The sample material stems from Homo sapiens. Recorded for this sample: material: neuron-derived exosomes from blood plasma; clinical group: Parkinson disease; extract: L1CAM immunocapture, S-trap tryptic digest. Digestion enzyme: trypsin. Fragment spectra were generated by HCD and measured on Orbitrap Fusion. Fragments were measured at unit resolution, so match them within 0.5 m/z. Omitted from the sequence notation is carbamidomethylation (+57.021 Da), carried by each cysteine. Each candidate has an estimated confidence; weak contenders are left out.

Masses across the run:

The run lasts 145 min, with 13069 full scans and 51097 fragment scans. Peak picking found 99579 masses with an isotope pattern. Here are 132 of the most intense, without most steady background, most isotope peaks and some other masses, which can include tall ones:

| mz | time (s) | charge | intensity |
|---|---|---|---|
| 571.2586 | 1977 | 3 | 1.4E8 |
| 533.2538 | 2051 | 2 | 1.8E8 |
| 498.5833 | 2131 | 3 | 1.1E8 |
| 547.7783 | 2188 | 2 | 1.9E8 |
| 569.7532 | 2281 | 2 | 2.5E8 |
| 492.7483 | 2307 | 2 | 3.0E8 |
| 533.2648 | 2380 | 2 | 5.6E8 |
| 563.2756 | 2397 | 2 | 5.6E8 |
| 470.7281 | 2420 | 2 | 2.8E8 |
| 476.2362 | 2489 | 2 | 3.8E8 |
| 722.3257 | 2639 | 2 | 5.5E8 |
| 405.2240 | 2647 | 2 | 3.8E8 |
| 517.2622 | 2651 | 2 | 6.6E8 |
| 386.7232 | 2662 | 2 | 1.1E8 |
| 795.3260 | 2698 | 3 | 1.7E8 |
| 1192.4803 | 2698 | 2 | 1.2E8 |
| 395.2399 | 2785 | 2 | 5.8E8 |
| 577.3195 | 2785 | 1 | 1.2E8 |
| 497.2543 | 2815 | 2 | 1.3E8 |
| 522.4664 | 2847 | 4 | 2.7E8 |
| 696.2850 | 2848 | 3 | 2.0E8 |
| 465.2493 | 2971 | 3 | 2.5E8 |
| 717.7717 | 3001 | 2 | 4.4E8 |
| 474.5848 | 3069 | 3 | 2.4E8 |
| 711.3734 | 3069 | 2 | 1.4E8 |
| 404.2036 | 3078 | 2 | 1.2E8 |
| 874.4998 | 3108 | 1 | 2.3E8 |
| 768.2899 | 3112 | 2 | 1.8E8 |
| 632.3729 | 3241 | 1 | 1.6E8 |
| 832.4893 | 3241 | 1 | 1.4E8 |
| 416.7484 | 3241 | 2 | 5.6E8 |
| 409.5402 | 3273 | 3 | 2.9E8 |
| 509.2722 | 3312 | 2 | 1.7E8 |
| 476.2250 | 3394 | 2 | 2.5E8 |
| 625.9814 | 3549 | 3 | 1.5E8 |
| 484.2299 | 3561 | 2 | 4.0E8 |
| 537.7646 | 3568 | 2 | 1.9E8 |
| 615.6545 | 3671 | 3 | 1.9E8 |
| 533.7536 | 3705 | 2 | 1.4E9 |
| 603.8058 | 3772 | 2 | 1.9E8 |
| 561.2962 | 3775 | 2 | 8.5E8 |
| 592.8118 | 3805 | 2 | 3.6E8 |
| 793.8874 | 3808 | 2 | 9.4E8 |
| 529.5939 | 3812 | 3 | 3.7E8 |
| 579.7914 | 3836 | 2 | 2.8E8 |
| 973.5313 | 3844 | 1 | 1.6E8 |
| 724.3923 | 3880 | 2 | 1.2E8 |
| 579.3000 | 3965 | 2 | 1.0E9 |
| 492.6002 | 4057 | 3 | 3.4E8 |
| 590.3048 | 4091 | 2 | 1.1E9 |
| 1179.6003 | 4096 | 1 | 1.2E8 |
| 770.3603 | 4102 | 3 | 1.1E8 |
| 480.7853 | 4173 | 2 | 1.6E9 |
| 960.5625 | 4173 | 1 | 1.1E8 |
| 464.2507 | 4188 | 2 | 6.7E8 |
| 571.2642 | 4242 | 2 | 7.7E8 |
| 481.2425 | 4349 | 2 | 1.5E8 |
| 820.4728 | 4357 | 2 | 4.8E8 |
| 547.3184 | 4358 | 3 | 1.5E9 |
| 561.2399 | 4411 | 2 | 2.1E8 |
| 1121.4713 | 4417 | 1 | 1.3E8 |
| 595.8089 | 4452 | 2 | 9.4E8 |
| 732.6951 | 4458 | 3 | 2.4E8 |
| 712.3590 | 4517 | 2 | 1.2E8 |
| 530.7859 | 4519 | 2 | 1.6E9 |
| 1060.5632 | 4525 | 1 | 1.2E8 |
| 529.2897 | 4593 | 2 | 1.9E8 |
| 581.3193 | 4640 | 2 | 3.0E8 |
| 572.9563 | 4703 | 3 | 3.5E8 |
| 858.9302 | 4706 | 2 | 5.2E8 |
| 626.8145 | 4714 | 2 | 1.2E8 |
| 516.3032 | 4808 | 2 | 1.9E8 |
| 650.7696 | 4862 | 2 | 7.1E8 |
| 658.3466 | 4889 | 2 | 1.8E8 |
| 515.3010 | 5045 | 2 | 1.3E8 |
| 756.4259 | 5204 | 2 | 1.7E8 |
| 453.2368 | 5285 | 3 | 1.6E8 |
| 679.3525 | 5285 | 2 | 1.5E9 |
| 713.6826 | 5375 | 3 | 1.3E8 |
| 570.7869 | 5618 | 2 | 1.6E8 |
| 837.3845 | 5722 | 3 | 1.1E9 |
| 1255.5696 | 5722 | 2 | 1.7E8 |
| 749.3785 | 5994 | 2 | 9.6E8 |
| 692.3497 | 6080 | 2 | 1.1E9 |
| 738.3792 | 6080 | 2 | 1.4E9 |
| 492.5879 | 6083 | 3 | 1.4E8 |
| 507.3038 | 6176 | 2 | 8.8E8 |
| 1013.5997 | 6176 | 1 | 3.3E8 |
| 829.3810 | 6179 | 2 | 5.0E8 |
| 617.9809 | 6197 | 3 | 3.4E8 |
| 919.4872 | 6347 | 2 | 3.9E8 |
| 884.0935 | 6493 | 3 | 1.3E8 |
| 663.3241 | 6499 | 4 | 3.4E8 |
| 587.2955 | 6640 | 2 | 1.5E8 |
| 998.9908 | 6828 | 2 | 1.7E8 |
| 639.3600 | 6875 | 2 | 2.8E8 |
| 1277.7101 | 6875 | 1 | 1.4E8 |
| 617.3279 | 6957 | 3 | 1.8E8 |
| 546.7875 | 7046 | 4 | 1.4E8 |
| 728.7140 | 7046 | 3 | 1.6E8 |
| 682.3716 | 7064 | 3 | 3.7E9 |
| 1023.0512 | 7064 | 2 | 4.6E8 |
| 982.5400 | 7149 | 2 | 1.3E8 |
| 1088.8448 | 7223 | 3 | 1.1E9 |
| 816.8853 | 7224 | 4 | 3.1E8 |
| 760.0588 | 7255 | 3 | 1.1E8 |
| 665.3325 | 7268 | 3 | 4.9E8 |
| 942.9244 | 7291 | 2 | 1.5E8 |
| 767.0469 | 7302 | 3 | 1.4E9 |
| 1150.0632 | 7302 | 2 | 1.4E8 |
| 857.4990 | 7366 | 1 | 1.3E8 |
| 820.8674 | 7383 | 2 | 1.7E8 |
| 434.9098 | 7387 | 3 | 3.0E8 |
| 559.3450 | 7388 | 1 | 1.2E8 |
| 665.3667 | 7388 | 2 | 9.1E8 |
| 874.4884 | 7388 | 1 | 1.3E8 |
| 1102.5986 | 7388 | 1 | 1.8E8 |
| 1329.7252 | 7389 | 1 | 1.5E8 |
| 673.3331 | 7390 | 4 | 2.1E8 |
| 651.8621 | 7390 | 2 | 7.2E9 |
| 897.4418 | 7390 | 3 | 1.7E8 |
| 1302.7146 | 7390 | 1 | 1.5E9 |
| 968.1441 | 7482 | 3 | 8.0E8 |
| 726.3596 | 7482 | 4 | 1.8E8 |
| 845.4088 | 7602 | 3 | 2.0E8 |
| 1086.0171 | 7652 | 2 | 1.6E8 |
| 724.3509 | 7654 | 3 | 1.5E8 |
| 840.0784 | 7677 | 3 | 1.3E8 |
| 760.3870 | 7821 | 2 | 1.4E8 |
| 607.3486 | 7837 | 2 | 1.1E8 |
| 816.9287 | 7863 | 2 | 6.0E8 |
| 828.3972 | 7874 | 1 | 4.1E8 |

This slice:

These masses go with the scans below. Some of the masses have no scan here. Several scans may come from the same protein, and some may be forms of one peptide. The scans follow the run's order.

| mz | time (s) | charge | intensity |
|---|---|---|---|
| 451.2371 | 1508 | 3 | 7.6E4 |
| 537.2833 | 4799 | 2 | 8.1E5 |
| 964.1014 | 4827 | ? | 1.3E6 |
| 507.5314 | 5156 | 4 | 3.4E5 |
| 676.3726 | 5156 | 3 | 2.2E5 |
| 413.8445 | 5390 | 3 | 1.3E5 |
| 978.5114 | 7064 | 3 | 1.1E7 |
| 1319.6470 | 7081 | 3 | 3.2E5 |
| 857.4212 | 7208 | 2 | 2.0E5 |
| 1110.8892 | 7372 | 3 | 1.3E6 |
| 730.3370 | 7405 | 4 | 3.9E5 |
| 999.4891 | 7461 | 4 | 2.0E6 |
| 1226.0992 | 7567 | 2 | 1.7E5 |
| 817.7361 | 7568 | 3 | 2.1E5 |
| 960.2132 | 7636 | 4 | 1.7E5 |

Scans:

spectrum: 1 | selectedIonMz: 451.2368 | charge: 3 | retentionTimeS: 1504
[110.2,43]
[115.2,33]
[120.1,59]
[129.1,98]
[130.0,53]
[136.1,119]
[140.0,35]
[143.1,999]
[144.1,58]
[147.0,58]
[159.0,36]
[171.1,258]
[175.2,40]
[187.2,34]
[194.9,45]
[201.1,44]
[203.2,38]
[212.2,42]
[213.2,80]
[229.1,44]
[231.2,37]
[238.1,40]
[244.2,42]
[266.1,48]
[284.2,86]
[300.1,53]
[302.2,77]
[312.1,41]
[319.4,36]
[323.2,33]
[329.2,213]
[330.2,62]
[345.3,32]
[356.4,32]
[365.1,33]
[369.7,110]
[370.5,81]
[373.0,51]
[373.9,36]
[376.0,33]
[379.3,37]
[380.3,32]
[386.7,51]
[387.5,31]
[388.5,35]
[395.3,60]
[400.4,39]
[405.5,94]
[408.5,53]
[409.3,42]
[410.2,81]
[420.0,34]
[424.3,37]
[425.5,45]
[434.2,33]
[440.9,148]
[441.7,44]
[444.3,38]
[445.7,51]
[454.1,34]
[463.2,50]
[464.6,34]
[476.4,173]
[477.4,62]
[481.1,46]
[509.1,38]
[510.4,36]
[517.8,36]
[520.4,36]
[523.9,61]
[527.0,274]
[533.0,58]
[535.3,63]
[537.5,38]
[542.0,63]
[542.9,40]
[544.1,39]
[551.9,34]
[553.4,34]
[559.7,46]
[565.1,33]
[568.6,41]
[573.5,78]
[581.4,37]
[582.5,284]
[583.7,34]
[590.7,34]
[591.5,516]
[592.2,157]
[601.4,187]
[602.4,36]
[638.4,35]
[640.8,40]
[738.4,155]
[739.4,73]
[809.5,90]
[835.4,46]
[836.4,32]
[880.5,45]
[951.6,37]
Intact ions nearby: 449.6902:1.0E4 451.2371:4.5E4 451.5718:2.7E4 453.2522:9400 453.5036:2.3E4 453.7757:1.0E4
Peak annotations: 329.2 (y(3)) | 601.4 (y(6)) | 738.4 (y(7)) | 369.7 (y(7)++) | 809.5 (y(8)) | 405.5 (y(8)++) | 880.5 (y(9)) | 440.9 (y(9)++) | 951.6 (y(10)) | 476.4 (y(10)++) | 527.0 (y(11)++) | 591.5 (y(12)++) | 171.1 (b(2)) | 300.1 (b(3)) | 582.5 (y(12)-H2O++) | 143.1 (a(2)) | 110.2 (immonium H) | 602.4 (y(6) 13C) | 739.4 (y(7) 13C)
Candidate: AVETAAAHGSKPNV (confidence 99%)
Protein: Protein-glutamine gamma-glutamyltransferase K (TGM1, P22735)

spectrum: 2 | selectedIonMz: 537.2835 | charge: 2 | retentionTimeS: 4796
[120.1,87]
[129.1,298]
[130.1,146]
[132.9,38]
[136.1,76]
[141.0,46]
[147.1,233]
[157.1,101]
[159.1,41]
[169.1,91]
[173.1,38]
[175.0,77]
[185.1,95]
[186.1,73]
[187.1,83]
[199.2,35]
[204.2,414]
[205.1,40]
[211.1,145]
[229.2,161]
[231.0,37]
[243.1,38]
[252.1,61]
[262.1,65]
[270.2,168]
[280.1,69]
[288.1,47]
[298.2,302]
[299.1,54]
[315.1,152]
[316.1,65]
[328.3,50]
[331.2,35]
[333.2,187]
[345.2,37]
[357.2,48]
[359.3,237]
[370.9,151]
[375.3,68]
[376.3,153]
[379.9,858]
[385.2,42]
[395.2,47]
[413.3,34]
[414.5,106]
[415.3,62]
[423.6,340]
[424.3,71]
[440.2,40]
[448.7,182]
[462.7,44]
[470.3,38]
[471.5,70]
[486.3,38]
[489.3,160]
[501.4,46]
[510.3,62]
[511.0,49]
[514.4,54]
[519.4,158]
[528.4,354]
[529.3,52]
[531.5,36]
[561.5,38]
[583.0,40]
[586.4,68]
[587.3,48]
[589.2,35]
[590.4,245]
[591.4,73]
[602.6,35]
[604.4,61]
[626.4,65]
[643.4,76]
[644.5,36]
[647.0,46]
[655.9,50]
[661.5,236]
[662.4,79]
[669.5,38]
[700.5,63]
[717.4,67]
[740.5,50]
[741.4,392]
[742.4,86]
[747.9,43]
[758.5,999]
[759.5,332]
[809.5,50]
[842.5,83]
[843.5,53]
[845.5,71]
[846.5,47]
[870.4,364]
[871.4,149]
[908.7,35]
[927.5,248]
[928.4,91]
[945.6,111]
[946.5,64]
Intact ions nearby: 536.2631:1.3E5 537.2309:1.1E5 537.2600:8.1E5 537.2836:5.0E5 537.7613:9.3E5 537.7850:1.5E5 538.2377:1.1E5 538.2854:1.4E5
Peak annotations: 147.1 (y(1)) | 204.2 (y(2)) | 604.4 (y(5)) | 717.4 (y(6)) | 359.3 (y(6)++) | 945.6 (y(8)) | 357.2 (b(3)) | 470.3 (b(4)) | 626.4 (b(5)) | 870.4 (b(7)) | 927.5 (b(8)) | 129.1 (y(1)-H2O) | 187.1 (y(2)-NH3) | 586.4 (y(5)-H2O) | 842.5 (a(7)) | 528.4 (prec-H2O++) | 871.4 (b(7) 13C) | 928.4 (b(8) 13C) | 946.5 (y(8) 13C)
Candidate: QEVIREDGK (confidence 75%); QVEIREDGK (confidence 15%); QEVIRDEGK (confidence 5%)
Protein: Isoform 12 of Titin (TTN, Q8WZ42-12) (or a close relative), if the peptide is right

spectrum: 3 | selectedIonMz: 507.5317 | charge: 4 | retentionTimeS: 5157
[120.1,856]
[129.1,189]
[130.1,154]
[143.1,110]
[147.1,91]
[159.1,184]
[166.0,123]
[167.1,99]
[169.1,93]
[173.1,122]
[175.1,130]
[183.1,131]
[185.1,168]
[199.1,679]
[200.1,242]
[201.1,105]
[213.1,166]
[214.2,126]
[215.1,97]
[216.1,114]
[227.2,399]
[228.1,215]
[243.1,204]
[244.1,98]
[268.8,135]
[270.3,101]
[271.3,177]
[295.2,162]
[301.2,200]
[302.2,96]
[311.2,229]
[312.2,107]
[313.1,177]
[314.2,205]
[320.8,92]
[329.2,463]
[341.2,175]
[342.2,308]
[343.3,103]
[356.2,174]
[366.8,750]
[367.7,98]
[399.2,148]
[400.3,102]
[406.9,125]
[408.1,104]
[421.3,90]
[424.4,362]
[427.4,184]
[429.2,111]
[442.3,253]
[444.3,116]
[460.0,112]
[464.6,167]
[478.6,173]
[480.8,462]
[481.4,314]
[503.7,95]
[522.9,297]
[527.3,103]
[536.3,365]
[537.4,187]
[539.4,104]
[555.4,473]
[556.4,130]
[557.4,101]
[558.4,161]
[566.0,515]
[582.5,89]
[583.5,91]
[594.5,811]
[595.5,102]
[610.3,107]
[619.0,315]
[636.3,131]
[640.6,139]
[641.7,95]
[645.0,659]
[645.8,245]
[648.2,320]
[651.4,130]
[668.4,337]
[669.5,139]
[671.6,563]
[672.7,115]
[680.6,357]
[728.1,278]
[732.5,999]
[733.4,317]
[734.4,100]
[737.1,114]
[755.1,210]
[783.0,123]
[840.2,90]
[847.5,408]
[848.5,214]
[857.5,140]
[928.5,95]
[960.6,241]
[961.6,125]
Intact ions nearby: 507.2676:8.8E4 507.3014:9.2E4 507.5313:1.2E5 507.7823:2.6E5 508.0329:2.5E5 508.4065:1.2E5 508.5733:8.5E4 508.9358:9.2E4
Peak annotations: 175.1 (y(1)) | 312.2 (y(2)) | 399.2 (y(3)) | 536.3 (y(4)) | 732.5 (y(6)) | 366.8 (y(6)++) | 847.5 (y(7)) | 960.6 (y(8)) | 480.8 (y(8)++) | 566.0 (y(10)++) | 594.5 (y(11)++) | 645.0 (y(12)++) | 680.6 (y(13)++) | 737.1 (y(14)++) | 227.2 (b(2)) | 356.2 (b(3)) | 427.4 (b(4)) | 555.4 (b(5)) | 668.4 (b(6)) | 295.2 (y(2)-NH3) | 651.4 (b(6)-NH3) | 199.1 (a(2)) | 556.4 (b(5) 13C) | 669.5 (b(6) 13C) | 733.4 (y(6) 13C) | 848.5 (y(7) 13C) | 961.6 (y(8) 13C)
Candidate: LLEAQIATGGIIDPVHSHR (confidence 99%)
Protein: Epiplakin (EPPK1, P58107) (or a close relative)

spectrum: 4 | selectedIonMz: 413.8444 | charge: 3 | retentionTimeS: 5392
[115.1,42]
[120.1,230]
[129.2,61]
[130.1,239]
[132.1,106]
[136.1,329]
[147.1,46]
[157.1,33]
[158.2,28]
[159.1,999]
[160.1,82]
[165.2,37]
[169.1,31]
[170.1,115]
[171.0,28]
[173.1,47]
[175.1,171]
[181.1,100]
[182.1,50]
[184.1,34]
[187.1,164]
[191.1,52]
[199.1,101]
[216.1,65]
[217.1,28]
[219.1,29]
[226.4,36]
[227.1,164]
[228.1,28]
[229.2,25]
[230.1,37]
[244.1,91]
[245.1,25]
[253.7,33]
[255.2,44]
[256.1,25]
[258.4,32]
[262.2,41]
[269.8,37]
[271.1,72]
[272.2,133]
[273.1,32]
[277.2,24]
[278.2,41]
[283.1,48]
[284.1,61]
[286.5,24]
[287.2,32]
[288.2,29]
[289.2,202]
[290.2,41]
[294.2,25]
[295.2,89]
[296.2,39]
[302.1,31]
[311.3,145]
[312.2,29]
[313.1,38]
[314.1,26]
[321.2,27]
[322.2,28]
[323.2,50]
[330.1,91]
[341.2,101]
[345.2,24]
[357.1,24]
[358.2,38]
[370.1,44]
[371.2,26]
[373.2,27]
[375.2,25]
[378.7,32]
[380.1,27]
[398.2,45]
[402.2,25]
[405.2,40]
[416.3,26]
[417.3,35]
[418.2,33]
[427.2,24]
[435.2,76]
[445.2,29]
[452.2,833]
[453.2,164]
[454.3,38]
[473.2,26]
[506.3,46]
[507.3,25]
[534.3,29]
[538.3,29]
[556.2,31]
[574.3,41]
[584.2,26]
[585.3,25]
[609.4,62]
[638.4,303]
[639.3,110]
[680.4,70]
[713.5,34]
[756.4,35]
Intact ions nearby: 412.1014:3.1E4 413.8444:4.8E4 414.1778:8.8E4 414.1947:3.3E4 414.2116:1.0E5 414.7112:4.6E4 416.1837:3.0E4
Peak annotations: 175.1 (y(1)) | 289.2 (y(2)) | 452.2 (y(3)) | 638.4 (y(4)) | 302.1 (b(3)) | 272.2 (y(2)-NH3) | 341.2 (b(4)-H2O) | 227.1 (b(2)-H2O or y(3)++) | 136.1 (immonium Y) | 159.1 (immonium W) | 453.2 (y(3) 13C) | 639.3 (y(4) 13C)
Candidate: EDGGGWWYNR (confidence 99%)
Protein: Fibrinogen beta chain (FGB, P02675)

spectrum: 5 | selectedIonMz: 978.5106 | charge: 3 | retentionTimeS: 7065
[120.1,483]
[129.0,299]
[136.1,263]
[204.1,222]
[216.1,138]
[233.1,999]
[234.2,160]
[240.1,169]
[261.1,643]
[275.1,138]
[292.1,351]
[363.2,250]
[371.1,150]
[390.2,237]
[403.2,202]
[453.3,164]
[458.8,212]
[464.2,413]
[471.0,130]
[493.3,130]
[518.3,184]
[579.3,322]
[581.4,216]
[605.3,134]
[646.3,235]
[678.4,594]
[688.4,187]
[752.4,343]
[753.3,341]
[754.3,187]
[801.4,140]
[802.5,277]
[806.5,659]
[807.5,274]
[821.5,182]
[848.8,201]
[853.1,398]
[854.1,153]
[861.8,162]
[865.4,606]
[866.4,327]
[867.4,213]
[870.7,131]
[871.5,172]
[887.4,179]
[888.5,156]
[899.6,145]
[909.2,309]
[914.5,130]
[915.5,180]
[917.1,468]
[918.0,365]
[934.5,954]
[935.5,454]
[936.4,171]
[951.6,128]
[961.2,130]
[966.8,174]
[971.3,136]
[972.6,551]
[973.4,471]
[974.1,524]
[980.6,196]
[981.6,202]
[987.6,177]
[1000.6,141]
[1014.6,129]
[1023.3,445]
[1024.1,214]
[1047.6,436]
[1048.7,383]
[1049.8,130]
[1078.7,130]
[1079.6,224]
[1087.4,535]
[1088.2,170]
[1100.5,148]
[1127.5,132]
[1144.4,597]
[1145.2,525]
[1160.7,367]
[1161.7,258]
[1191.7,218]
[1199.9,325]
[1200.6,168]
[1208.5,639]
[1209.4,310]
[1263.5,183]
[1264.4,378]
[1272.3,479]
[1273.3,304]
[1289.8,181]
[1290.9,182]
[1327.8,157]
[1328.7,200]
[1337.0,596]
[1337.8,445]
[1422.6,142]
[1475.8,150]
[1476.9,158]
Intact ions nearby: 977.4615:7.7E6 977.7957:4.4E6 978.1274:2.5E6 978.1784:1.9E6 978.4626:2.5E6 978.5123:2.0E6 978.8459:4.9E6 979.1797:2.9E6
Peak annotations: 363.2 (y(3)) | 464.2 (y(4)) | 579.3 (y(5)) | 678.4 (y(6)) | 806.5 (y(7)) | 934.5 (y(8)) | 1047.6 (y(9)) | 1160.7 (y(10)) | 1289.8 (y(11)) | 1475.8 (y(12)) | 802.5 (y(13)++) | 853.1 (y(14)++) | 917.1 (y(15)++) | 1023.3 (y(17)++) | 1087.4 (y(18)++) | 1144.4 (y(19)++) | 1208.5 (y(20)++) | 1272.3 (y(21)++) | 848.8 (y(21)+++) | 1337.0 (y(22)++) | 261.1 (b(2)) | 390.2 (b(3)) | 518.3 (b(4)) | 646.3 (b(5)) | 987.6 (b(8)) | 887.4 (b(14)++) | 871.5 (b(7)-NH3) | 233.1 (a(2)) | 972.6 (prec-H2O+++) | 120.1 (immonium F) | 807.5 (y(7) 13C) | 935.5 (y(8) 13C) | 1161.7 (y(10) 13C) | 1290.9 (y(11) 13C) | 1476.9 (y(12) 13C)
Candidate: FLEQQNQVLQTKWELLQQVDTSTR with an M+1 precursor (confidence 90%)

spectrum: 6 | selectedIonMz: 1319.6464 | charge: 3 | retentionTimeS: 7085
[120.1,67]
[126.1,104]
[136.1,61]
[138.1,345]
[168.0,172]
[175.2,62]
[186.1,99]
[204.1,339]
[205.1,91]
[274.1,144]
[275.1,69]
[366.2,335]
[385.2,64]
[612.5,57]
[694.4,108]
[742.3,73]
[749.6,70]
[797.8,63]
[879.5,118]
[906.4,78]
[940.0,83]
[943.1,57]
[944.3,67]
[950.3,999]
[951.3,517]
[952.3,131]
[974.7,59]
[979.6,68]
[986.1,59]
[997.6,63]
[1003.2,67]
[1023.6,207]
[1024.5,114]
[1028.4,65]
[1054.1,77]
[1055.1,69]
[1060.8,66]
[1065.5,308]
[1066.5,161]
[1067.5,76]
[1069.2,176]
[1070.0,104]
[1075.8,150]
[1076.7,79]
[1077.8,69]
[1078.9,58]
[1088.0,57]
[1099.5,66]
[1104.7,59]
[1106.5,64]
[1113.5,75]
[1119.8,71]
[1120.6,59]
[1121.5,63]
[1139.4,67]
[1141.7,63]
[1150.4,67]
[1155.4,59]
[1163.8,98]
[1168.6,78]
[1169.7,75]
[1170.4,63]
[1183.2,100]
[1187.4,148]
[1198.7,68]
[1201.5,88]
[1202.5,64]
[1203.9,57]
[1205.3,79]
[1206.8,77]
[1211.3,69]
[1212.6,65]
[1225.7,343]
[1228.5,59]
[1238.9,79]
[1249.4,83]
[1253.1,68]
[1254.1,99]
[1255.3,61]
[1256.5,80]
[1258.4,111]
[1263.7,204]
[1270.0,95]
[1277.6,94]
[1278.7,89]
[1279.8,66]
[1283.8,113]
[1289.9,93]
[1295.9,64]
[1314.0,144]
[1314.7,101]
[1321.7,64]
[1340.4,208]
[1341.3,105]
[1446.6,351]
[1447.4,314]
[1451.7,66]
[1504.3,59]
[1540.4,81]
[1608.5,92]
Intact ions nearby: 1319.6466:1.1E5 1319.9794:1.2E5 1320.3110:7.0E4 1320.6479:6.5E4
Peak annotations: nothing assigned
Candidate: not identified

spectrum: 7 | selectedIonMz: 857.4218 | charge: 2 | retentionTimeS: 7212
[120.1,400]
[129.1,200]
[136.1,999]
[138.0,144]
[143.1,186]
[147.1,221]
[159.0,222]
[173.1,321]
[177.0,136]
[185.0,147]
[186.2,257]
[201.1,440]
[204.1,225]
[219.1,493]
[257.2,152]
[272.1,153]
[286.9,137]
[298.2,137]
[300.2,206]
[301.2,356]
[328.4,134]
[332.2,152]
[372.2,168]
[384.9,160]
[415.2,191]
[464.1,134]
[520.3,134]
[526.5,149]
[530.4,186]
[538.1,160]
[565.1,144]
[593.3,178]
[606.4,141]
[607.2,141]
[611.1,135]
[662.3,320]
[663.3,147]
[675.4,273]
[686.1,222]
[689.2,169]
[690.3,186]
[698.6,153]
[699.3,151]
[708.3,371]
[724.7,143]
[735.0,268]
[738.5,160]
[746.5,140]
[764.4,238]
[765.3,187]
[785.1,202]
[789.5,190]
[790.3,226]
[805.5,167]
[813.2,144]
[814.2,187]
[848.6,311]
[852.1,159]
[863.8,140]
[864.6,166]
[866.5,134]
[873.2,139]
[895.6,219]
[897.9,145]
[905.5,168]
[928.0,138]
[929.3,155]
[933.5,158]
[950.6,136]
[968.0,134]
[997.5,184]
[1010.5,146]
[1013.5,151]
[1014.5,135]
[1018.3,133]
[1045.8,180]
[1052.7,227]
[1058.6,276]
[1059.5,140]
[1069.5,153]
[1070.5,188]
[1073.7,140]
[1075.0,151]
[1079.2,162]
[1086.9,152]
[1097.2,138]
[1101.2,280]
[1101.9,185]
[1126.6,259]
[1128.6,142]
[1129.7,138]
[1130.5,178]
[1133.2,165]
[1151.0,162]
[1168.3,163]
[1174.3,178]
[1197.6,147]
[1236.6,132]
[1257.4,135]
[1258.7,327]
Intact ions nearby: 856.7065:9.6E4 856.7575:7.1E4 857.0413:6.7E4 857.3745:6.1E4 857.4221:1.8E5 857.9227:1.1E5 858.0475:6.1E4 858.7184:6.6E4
Peak annotations: 219.1 (y(2)) | 332.2 (y(3)) | 746.5 (y(7)) | 272.1 (b(3)) | 593.3 (b(6)) | 708.3 (b(7)) | 805.5 (b(8)) | 1069.5 (b(10)) | 1126.6 (b(11)) | 201.1 (y(2)-H2O) | 690.3 (b(7)-H2O) | 1236.6 (b(12)-H2O) | 143.1 (a(2)) | 301.2 (a(4)) | 848.6 (prec-H2O++) | 136.1 (immonium Y)
Candidate: AVTGYTDPYTGQQISL (confidence 99%)
Protein: Epiplakin (EPPK1, P58107)

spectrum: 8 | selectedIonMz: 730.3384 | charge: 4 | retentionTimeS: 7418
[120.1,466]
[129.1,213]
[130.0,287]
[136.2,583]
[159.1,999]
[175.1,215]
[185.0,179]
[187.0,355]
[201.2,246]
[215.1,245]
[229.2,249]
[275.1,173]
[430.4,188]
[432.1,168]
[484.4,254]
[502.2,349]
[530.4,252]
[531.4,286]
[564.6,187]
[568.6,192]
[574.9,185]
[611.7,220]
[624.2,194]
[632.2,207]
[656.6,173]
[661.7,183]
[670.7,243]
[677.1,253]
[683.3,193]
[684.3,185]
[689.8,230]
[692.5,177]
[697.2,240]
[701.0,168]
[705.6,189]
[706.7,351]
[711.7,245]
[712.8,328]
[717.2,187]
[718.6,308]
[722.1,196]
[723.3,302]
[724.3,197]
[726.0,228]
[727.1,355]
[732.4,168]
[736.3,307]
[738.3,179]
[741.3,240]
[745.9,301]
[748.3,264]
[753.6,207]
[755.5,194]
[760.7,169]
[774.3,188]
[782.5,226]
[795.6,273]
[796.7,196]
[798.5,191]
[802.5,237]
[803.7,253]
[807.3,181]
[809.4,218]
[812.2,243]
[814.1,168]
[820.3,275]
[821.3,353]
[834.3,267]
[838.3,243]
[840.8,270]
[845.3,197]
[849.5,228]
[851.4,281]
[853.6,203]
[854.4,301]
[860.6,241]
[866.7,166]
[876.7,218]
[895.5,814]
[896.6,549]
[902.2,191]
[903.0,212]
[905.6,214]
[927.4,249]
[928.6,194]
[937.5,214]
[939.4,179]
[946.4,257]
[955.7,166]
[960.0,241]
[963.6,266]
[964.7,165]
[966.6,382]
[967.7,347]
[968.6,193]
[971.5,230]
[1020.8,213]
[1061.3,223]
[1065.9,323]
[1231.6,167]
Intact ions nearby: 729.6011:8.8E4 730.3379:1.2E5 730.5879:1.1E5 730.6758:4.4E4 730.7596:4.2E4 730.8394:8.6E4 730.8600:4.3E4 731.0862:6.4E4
Peak annotations: nothing assigned
Candidate: no peptide assigned

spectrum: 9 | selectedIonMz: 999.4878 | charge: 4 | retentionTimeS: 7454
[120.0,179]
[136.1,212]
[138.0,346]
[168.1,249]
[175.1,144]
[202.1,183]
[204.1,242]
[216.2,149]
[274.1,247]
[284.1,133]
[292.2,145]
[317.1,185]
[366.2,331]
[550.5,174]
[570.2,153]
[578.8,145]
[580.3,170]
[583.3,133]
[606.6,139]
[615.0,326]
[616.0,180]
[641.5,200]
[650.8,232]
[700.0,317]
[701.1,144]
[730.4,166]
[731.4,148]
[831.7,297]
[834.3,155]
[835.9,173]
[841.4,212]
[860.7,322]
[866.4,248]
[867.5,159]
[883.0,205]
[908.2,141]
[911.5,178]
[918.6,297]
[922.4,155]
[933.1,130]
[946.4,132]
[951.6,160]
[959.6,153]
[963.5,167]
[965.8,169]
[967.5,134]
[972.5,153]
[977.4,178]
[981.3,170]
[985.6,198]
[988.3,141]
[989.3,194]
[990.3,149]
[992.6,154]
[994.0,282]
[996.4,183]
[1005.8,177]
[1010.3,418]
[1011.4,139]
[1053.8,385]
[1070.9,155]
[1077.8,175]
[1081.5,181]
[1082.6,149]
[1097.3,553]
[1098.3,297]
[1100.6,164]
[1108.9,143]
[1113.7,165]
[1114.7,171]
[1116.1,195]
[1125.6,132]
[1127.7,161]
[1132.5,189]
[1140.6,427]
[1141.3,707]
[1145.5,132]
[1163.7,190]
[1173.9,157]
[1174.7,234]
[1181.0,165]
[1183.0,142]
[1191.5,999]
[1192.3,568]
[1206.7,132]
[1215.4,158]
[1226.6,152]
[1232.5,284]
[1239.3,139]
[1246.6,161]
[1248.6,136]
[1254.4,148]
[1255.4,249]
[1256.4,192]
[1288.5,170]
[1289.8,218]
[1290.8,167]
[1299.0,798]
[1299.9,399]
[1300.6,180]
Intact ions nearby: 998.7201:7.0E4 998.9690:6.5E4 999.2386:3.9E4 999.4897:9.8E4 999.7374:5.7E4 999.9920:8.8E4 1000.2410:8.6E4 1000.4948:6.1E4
Peak annotations: 175.1 (y(1)) | 730.4 (y(5)) | 366.2 (y(5)++) | 1010.3 (y(15)++) | 1053.8 (y(16)++) | 1097.3 (y(17)++) | 1140.6 (y(18)++) | 1191.5 (y(19)++) | 1255.4 (y(20)++) | 1299.0 (y(21)++) | 202.1 (b(2)) | 615.0 (b(11)++) | 700.0 (b(13)++) | 1081.5 (b(10)-H2O) | 120.0 (immonium F) | 136.1 (immonium Y) | 1082.6 (b(10)-H2O 13C)
Candidate: NSVDELNNNVEAVSQTSSSSFQYMYLLKDLWQKR with an M+1 precursor (confidence 40%); anything else (confidence 60%)
Protein: Fibrinogen beta chain (FGB, P02675), if the peptide is right

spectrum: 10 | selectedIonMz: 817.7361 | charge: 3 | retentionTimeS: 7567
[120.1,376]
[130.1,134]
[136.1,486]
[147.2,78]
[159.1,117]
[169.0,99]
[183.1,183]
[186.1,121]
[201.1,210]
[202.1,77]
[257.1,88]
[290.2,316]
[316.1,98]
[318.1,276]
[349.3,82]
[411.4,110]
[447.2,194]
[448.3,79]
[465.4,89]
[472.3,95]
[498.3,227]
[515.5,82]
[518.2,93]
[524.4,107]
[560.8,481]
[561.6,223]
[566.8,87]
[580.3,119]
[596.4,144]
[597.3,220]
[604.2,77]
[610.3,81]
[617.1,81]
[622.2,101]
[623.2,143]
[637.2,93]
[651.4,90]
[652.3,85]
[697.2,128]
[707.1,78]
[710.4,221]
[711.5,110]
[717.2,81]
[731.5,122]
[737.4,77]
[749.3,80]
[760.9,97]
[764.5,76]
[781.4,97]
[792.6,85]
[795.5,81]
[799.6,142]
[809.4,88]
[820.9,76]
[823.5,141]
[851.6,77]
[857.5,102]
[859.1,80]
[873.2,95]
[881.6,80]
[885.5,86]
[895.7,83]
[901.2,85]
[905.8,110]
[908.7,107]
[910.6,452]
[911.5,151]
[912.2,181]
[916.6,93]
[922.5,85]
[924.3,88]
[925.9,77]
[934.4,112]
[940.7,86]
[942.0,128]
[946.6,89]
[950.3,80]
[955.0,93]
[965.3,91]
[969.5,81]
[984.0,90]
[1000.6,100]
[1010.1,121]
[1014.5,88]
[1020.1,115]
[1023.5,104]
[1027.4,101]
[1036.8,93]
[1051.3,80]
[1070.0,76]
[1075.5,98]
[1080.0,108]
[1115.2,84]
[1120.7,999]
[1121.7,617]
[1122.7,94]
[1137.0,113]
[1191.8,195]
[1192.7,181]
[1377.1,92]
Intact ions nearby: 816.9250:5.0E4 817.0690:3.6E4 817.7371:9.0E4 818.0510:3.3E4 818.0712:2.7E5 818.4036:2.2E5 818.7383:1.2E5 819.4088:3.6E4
Peak annotations: 147.2 (y(1)) | 411.4 (y(3)) | 498.3 (y(4)) | 597.3 (y(5)) | 710.4 (y(6)) | 823.5 (y(7)) | 910.6 (y(8)) | 1023.5 (y(9)) | 1120.7 (y(10)) | 560.8 (y(10)++) | 1191.8 (y(11)) | 596.4 (y(11)++) | 318.1 (b(2)) | 447.2 (b(3)) | 610.3 (b(4)) | 697.2 (b(5)) | 130.1 (y(1)-NH3) | 580.3 (y(5)-NH3) | 290.2 (a(2)) | 136.1 (immonium Y) | 159.1 (immonium W) | 448.3 (b(3) 13C) | 711.5 (y(6) 13C) | 911.5 (y(8) 13C) | 1121.7 (y(10) 13C) | 1192.7 (y(11) 13C)
Candidate: MWEYSTNYGQAPLSLLVSYTK (confidence 99%)
Protein: Vitamin D-binding protein (GC, P02774)

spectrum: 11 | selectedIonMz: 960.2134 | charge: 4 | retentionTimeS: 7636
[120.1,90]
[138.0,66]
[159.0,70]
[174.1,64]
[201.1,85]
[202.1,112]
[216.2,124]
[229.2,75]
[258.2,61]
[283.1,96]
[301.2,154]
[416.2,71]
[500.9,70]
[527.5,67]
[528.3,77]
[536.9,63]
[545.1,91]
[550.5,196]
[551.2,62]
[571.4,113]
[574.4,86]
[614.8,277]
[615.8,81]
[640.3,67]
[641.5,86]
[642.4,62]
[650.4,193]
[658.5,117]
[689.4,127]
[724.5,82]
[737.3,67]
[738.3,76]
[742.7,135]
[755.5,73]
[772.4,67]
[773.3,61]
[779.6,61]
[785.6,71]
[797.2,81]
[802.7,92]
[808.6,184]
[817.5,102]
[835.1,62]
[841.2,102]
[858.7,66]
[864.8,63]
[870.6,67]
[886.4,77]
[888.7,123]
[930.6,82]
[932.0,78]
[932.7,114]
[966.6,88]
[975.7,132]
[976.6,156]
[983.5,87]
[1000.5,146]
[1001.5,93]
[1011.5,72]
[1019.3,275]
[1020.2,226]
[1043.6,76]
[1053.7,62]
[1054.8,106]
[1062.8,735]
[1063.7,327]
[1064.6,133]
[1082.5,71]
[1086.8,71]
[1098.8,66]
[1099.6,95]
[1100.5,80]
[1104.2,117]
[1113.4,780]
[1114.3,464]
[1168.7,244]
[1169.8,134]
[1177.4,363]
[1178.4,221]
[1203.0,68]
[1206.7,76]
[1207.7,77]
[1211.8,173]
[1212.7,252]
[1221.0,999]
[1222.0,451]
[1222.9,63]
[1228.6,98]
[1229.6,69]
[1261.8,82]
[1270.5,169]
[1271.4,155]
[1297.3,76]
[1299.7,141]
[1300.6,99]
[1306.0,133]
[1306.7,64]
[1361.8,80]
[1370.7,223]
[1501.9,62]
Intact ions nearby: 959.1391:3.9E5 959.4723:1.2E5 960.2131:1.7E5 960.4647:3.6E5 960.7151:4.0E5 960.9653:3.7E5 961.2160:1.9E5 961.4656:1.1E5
Peak annotations: 574.4 (y(4)) | 689.4 (y(5)) | 817.5 (y(6)) | 930.6 (y(7)) | 1043.6 (y(8)) | 1206.7 (y(9)) | 888.7 (y(13)++) | 975.7 (y(15)++) | 1019.3 (y(16)++) | 1062.8 (y(17)++) | 1113.4 (y(18)++) | 742.7 (y(18)+++) | 1177.4 (y(19)++) | 1221.0 (y(20)++) | 1270.5 (y(21)++) | 1306.0 (y(22)++) | 1098.8 (y(28)+++) | 202.1 (b(2)) | 301.2 (b(3)) | 416.2 (b(4)) | 545.1 (b(5)) | 658.5 (b(6)) | 772.4 (b(7)) | 886.4 (b(8)) | 1000.5 (b(9)) | 1099.6 (b(10)) | 550.5 (b(10)++) | 1228.6 (b(11)) | 1299.7 (b(12)) | 258.2 (y(2)-NH3) | 1053.7 (y(17)-H2O++) | 1104.2 (y(18)-H2O++) | 283.1 (b(3)-H2O) | 528.3 (b(5)-NH3) | 640.3 (b(6)-H2O) | 755.5 (b(7)-NH3) | 983.5 (b(9)-NH3) | 1082.5 (b(10)-NH3) | 174.1 (a(2)) | 120.1 (immonium F) | 159.0 (immonium W) | 1001.5 (b(9) 13C) | 1100.5 (b(10) 13C) | 1229.6 (b(11) 13C) | 1300.6 (b(12) 13C)
Candidate: NSVDELNNNVEAVSQTSSSSFQYMYLLKDLWQK (confidence 99%)
Protein: Fibrinogen beta chain (FGB, P02675)

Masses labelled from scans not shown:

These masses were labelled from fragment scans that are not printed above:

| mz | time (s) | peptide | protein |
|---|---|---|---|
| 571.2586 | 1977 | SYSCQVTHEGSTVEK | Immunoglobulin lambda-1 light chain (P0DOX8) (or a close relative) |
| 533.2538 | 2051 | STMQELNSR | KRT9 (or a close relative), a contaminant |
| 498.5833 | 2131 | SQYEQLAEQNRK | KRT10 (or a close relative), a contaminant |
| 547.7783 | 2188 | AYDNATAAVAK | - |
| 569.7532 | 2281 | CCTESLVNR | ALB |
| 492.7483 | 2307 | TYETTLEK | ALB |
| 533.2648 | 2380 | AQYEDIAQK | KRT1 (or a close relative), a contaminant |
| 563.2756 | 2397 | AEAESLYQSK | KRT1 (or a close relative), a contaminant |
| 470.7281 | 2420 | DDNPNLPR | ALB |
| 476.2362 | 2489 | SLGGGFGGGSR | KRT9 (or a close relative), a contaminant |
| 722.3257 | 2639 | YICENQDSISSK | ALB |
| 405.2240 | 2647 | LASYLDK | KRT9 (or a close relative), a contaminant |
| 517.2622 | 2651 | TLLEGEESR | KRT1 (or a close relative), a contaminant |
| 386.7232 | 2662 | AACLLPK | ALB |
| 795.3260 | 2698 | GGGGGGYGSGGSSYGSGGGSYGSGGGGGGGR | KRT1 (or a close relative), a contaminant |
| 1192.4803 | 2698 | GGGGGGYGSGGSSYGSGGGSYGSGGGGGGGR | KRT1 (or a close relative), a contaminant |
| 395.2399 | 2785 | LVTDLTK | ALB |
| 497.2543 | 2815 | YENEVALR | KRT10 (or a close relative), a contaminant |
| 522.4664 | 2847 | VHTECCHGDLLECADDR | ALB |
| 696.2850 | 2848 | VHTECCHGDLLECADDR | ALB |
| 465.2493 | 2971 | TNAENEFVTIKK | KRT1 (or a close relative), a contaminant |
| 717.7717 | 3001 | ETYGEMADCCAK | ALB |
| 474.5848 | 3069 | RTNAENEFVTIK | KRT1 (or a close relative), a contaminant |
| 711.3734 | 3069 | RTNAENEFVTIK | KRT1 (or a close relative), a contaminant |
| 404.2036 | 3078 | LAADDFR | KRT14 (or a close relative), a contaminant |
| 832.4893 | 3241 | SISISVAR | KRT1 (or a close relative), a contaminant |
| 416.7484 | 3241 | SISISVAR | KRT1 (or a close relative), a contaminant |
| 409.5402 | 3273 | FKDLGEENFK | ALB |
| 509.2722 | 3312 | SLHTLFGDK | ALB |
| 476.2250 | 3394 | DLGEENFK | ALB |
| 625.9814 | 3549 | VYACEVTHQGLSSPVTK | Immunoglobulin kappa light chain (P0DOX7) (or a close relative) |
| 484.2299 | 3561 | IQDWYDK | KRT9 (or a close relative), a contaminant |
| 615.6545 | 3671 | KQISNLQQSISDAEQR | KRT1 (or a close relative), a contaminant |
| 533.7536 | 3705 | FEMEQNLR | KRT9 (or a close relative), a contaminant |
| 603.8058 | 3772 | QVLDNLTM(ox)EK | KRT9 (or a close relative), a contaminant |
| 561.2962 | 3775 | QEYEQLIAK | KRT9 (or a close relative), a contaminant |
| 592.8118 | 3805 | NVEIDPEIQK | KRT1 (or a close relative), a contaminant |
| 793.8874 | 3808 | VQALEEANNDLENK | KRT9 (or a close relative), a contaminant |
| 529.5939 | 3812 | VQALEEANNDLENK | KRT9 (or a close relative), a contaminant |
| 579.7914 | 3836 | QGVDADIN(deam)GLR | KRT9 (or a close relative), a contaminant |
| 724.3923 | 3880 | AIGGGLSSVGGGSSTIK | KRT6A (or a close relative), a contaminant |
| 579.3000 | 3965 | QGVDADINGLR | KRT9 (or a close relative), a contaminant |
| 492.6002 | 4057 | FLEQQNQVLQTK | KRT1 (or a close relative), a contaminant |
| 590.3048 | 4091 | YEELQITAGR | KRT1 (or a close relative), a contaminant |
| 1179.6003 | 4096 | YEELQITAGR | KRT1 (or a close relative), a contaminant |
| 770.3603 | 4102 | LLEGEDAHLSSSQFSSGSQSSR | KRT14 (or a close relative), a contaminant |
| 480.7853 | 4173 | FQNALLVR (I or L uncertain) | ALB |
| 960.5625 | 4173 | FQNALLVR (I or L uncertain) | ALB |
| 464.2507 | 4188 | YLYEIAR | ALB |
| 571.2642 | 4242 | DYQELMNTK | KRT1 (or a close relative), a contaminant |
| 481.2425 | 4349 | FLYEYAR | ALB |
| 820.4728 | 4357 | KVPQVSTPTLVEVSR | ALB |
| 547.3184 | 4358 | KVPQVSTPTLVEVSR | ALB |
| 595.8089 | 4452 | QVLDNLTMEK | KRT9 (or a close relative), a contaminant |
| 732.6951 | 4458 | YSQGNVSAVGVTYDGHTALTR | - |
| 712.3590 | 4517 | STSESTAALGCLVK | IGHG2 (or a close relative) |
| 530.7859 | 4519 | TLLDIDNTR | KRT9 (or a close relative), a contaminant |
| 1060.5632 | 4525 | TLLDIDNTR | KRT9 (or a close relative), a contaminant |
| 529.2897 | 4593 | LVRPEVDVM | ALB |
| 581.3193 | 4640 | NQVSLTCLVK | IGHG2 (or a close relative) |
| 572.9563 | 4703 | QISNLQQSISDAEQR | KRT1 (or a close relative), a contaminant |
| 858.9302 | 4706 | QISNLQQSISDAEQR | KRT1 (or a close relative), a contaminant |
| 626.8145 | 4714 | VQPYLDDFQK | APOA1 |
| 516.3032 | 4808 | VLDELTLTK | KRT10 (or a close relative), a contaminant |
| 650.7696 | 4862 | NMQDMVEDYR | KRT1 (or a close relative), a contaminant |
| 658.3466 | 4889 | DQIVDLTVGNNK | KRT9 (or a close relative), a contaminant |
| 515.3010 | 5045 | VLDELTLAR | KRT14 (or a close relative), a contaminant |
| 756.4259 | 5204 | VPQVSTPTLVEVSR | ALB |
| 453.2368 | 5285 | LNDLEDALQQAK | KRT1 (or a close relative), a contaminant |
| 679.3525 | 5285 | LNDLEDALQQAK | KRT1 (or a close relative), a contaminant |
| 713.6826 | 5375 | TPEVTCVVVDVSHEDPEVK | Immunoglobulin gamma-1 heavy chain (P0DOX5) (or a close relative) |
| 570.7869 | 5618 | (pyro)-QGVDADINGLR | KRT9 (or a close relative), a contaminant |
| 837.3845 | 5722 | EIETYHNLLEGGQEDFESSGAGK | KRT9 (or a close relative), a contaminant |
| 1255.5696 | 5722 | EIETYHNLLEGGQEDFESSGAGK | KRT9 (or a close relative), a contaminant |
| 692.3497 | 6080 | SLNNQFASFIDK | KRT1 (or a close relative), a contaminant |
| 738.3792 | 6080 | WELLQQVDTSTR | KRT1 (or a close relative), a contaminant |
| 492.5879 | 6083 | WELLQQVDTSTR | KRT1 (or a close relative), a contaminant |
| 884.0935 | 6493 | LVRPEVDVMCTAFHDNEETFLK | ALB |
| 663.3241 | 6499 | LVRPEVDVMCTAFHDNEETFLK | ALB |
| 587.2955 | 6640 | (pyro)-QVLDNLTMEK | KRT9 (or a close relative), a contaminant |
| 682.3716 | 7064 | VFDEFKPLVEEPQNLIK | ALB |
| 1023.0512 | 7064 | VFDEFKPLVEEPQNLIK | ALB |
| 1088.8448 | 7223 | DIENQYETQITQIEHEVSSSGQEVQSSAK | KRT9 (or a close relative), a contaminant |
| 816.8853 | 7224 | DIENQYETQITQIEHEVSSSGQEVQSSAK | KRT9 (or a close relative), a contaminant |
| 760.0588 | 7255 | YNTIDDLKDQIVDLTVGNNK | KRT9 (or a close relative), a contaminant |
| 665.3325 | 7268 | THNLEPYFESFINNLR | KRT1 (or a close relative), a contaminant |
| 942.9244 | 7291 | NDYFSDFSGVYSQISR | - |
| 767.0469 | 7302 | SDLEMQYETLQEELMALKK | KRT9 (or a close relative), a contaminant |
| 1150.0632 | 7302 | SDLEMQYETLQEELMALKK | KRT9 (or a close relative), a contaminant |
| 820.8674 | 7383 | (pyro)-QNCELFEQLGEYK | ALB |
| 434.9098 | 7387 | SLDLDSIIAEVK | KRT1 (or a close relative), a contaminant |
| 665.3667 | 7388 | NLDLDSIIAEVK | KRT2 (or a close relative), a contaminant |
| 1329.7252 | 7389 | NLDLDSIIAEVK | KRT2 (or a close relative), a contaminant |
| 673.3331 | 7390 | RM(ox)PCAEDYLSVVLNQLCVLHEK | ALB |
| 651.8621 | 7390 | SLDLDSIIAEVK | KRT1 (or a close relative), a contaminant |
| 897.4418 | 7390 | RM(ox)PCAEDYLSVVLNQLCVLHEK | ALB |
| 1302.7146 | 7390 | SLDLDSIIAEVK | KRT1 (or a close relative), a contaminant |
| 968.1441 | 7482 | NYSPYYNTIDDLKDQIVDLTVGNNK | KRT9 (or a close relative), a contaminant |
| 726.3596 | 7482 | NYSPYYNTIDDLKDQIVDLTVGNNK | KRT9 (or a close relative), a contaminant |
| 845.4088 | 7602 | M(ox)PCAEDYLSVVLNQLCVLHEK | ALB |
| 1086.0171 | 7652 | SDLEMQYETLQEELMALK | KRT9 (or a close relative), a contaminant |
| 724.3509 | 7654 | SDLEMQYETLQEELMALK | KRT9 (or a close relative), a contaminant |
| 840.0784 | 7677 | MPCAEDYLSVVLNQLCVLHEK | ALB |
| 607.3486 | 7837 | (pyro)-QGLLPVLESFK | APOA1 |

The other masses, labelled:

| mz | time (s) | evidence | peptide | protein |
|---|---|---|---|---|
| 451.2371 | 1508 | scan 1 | AVETAAAHGSKPNV | TGM1 |
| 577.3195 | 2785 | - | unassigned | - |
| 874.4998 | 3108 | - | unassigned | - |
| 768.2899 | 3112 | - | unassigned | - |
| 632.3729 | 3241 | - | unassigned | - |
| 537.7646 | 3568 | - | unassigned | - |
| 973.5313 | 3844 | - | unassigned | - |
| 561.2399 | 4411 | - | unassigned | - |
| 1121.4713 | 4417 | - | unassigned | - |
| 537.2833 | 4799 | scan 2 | QEVIREDGK (uncertain) | TTN (or a close relative), if the peptide is right |
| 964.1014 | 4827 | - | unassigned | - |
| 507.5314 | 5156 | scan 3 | LLEAQIATGGIIDPVHSHR | EPPK1 (or a close relative) |
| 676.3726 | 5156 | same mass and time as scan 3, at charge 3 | LLEAQIATGGIIDPVHSHR | EPPK1 (or a close relative) |
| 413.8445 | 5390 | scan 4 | EDGGGWWYNR | FGB |
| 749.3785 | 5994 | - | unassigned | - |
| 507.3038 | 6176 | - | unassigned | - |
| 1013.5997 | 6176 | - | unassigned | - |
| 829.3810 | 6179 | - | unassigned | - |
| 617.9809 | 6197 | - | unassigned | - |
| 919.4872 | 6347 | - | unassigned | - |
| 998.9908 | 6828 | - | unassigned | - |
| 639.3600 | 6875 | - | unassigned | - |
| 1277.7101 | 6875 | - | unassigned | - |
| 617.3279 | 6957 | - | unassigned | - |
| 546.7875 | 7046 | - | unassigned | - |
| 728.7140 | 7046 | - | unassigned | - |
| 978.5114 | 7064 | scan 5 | FLEQQNQVLQTKWELLQQVDTSTR with an M+1 precursor | - |
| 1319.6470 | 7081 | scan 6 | unassigned | - |
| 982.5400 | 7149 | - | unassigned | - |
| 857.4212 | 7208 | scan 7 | AVTGYTDPYTGQQISL | EPPK1 |
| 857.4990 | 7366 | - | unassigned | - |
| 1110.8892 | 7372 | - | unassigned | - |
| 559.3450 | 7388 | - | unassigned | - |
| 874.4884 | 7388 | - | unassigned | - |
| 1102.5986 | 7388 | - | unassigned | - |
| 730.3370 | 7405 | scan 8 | unassigned | - |
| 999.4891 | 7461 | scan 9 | NSVDELNNNVEAVSQTSSSSFQYMYLLKDLWQKR with an M+1 precursor (only a guess) | FGB, if the peptide is right |
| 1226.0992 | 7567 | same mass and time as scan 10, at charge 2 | MWEYSTNYGQAPLSLLVSYTK | GC |
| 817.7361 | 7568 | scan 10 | MWEYSTNYGQAPLSLLVSYTK | GC |
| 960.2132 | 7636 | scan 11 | NSVDELNNNVEAVSQTSSSSFQYMYLLKDLWQK | FGB |
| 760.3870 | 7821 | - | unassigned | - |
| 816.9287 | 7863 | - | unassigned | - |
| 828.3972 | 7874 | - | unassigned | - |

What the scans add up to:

- Scans 3 and 7: 2 peptides of Epiplakin (EPPK1, P58107). These scans cover residues 687-702 and 1680-1698 of its 5088 residues. 1 of the peptides could also come from a close relative.
- Scans 4 and 11: 2 peptides of Fibrinogen beta chain (FGB, P02675). These scans cover residues 125-157 and 427-436 of its 491 residues. Scan 9 may belong here too.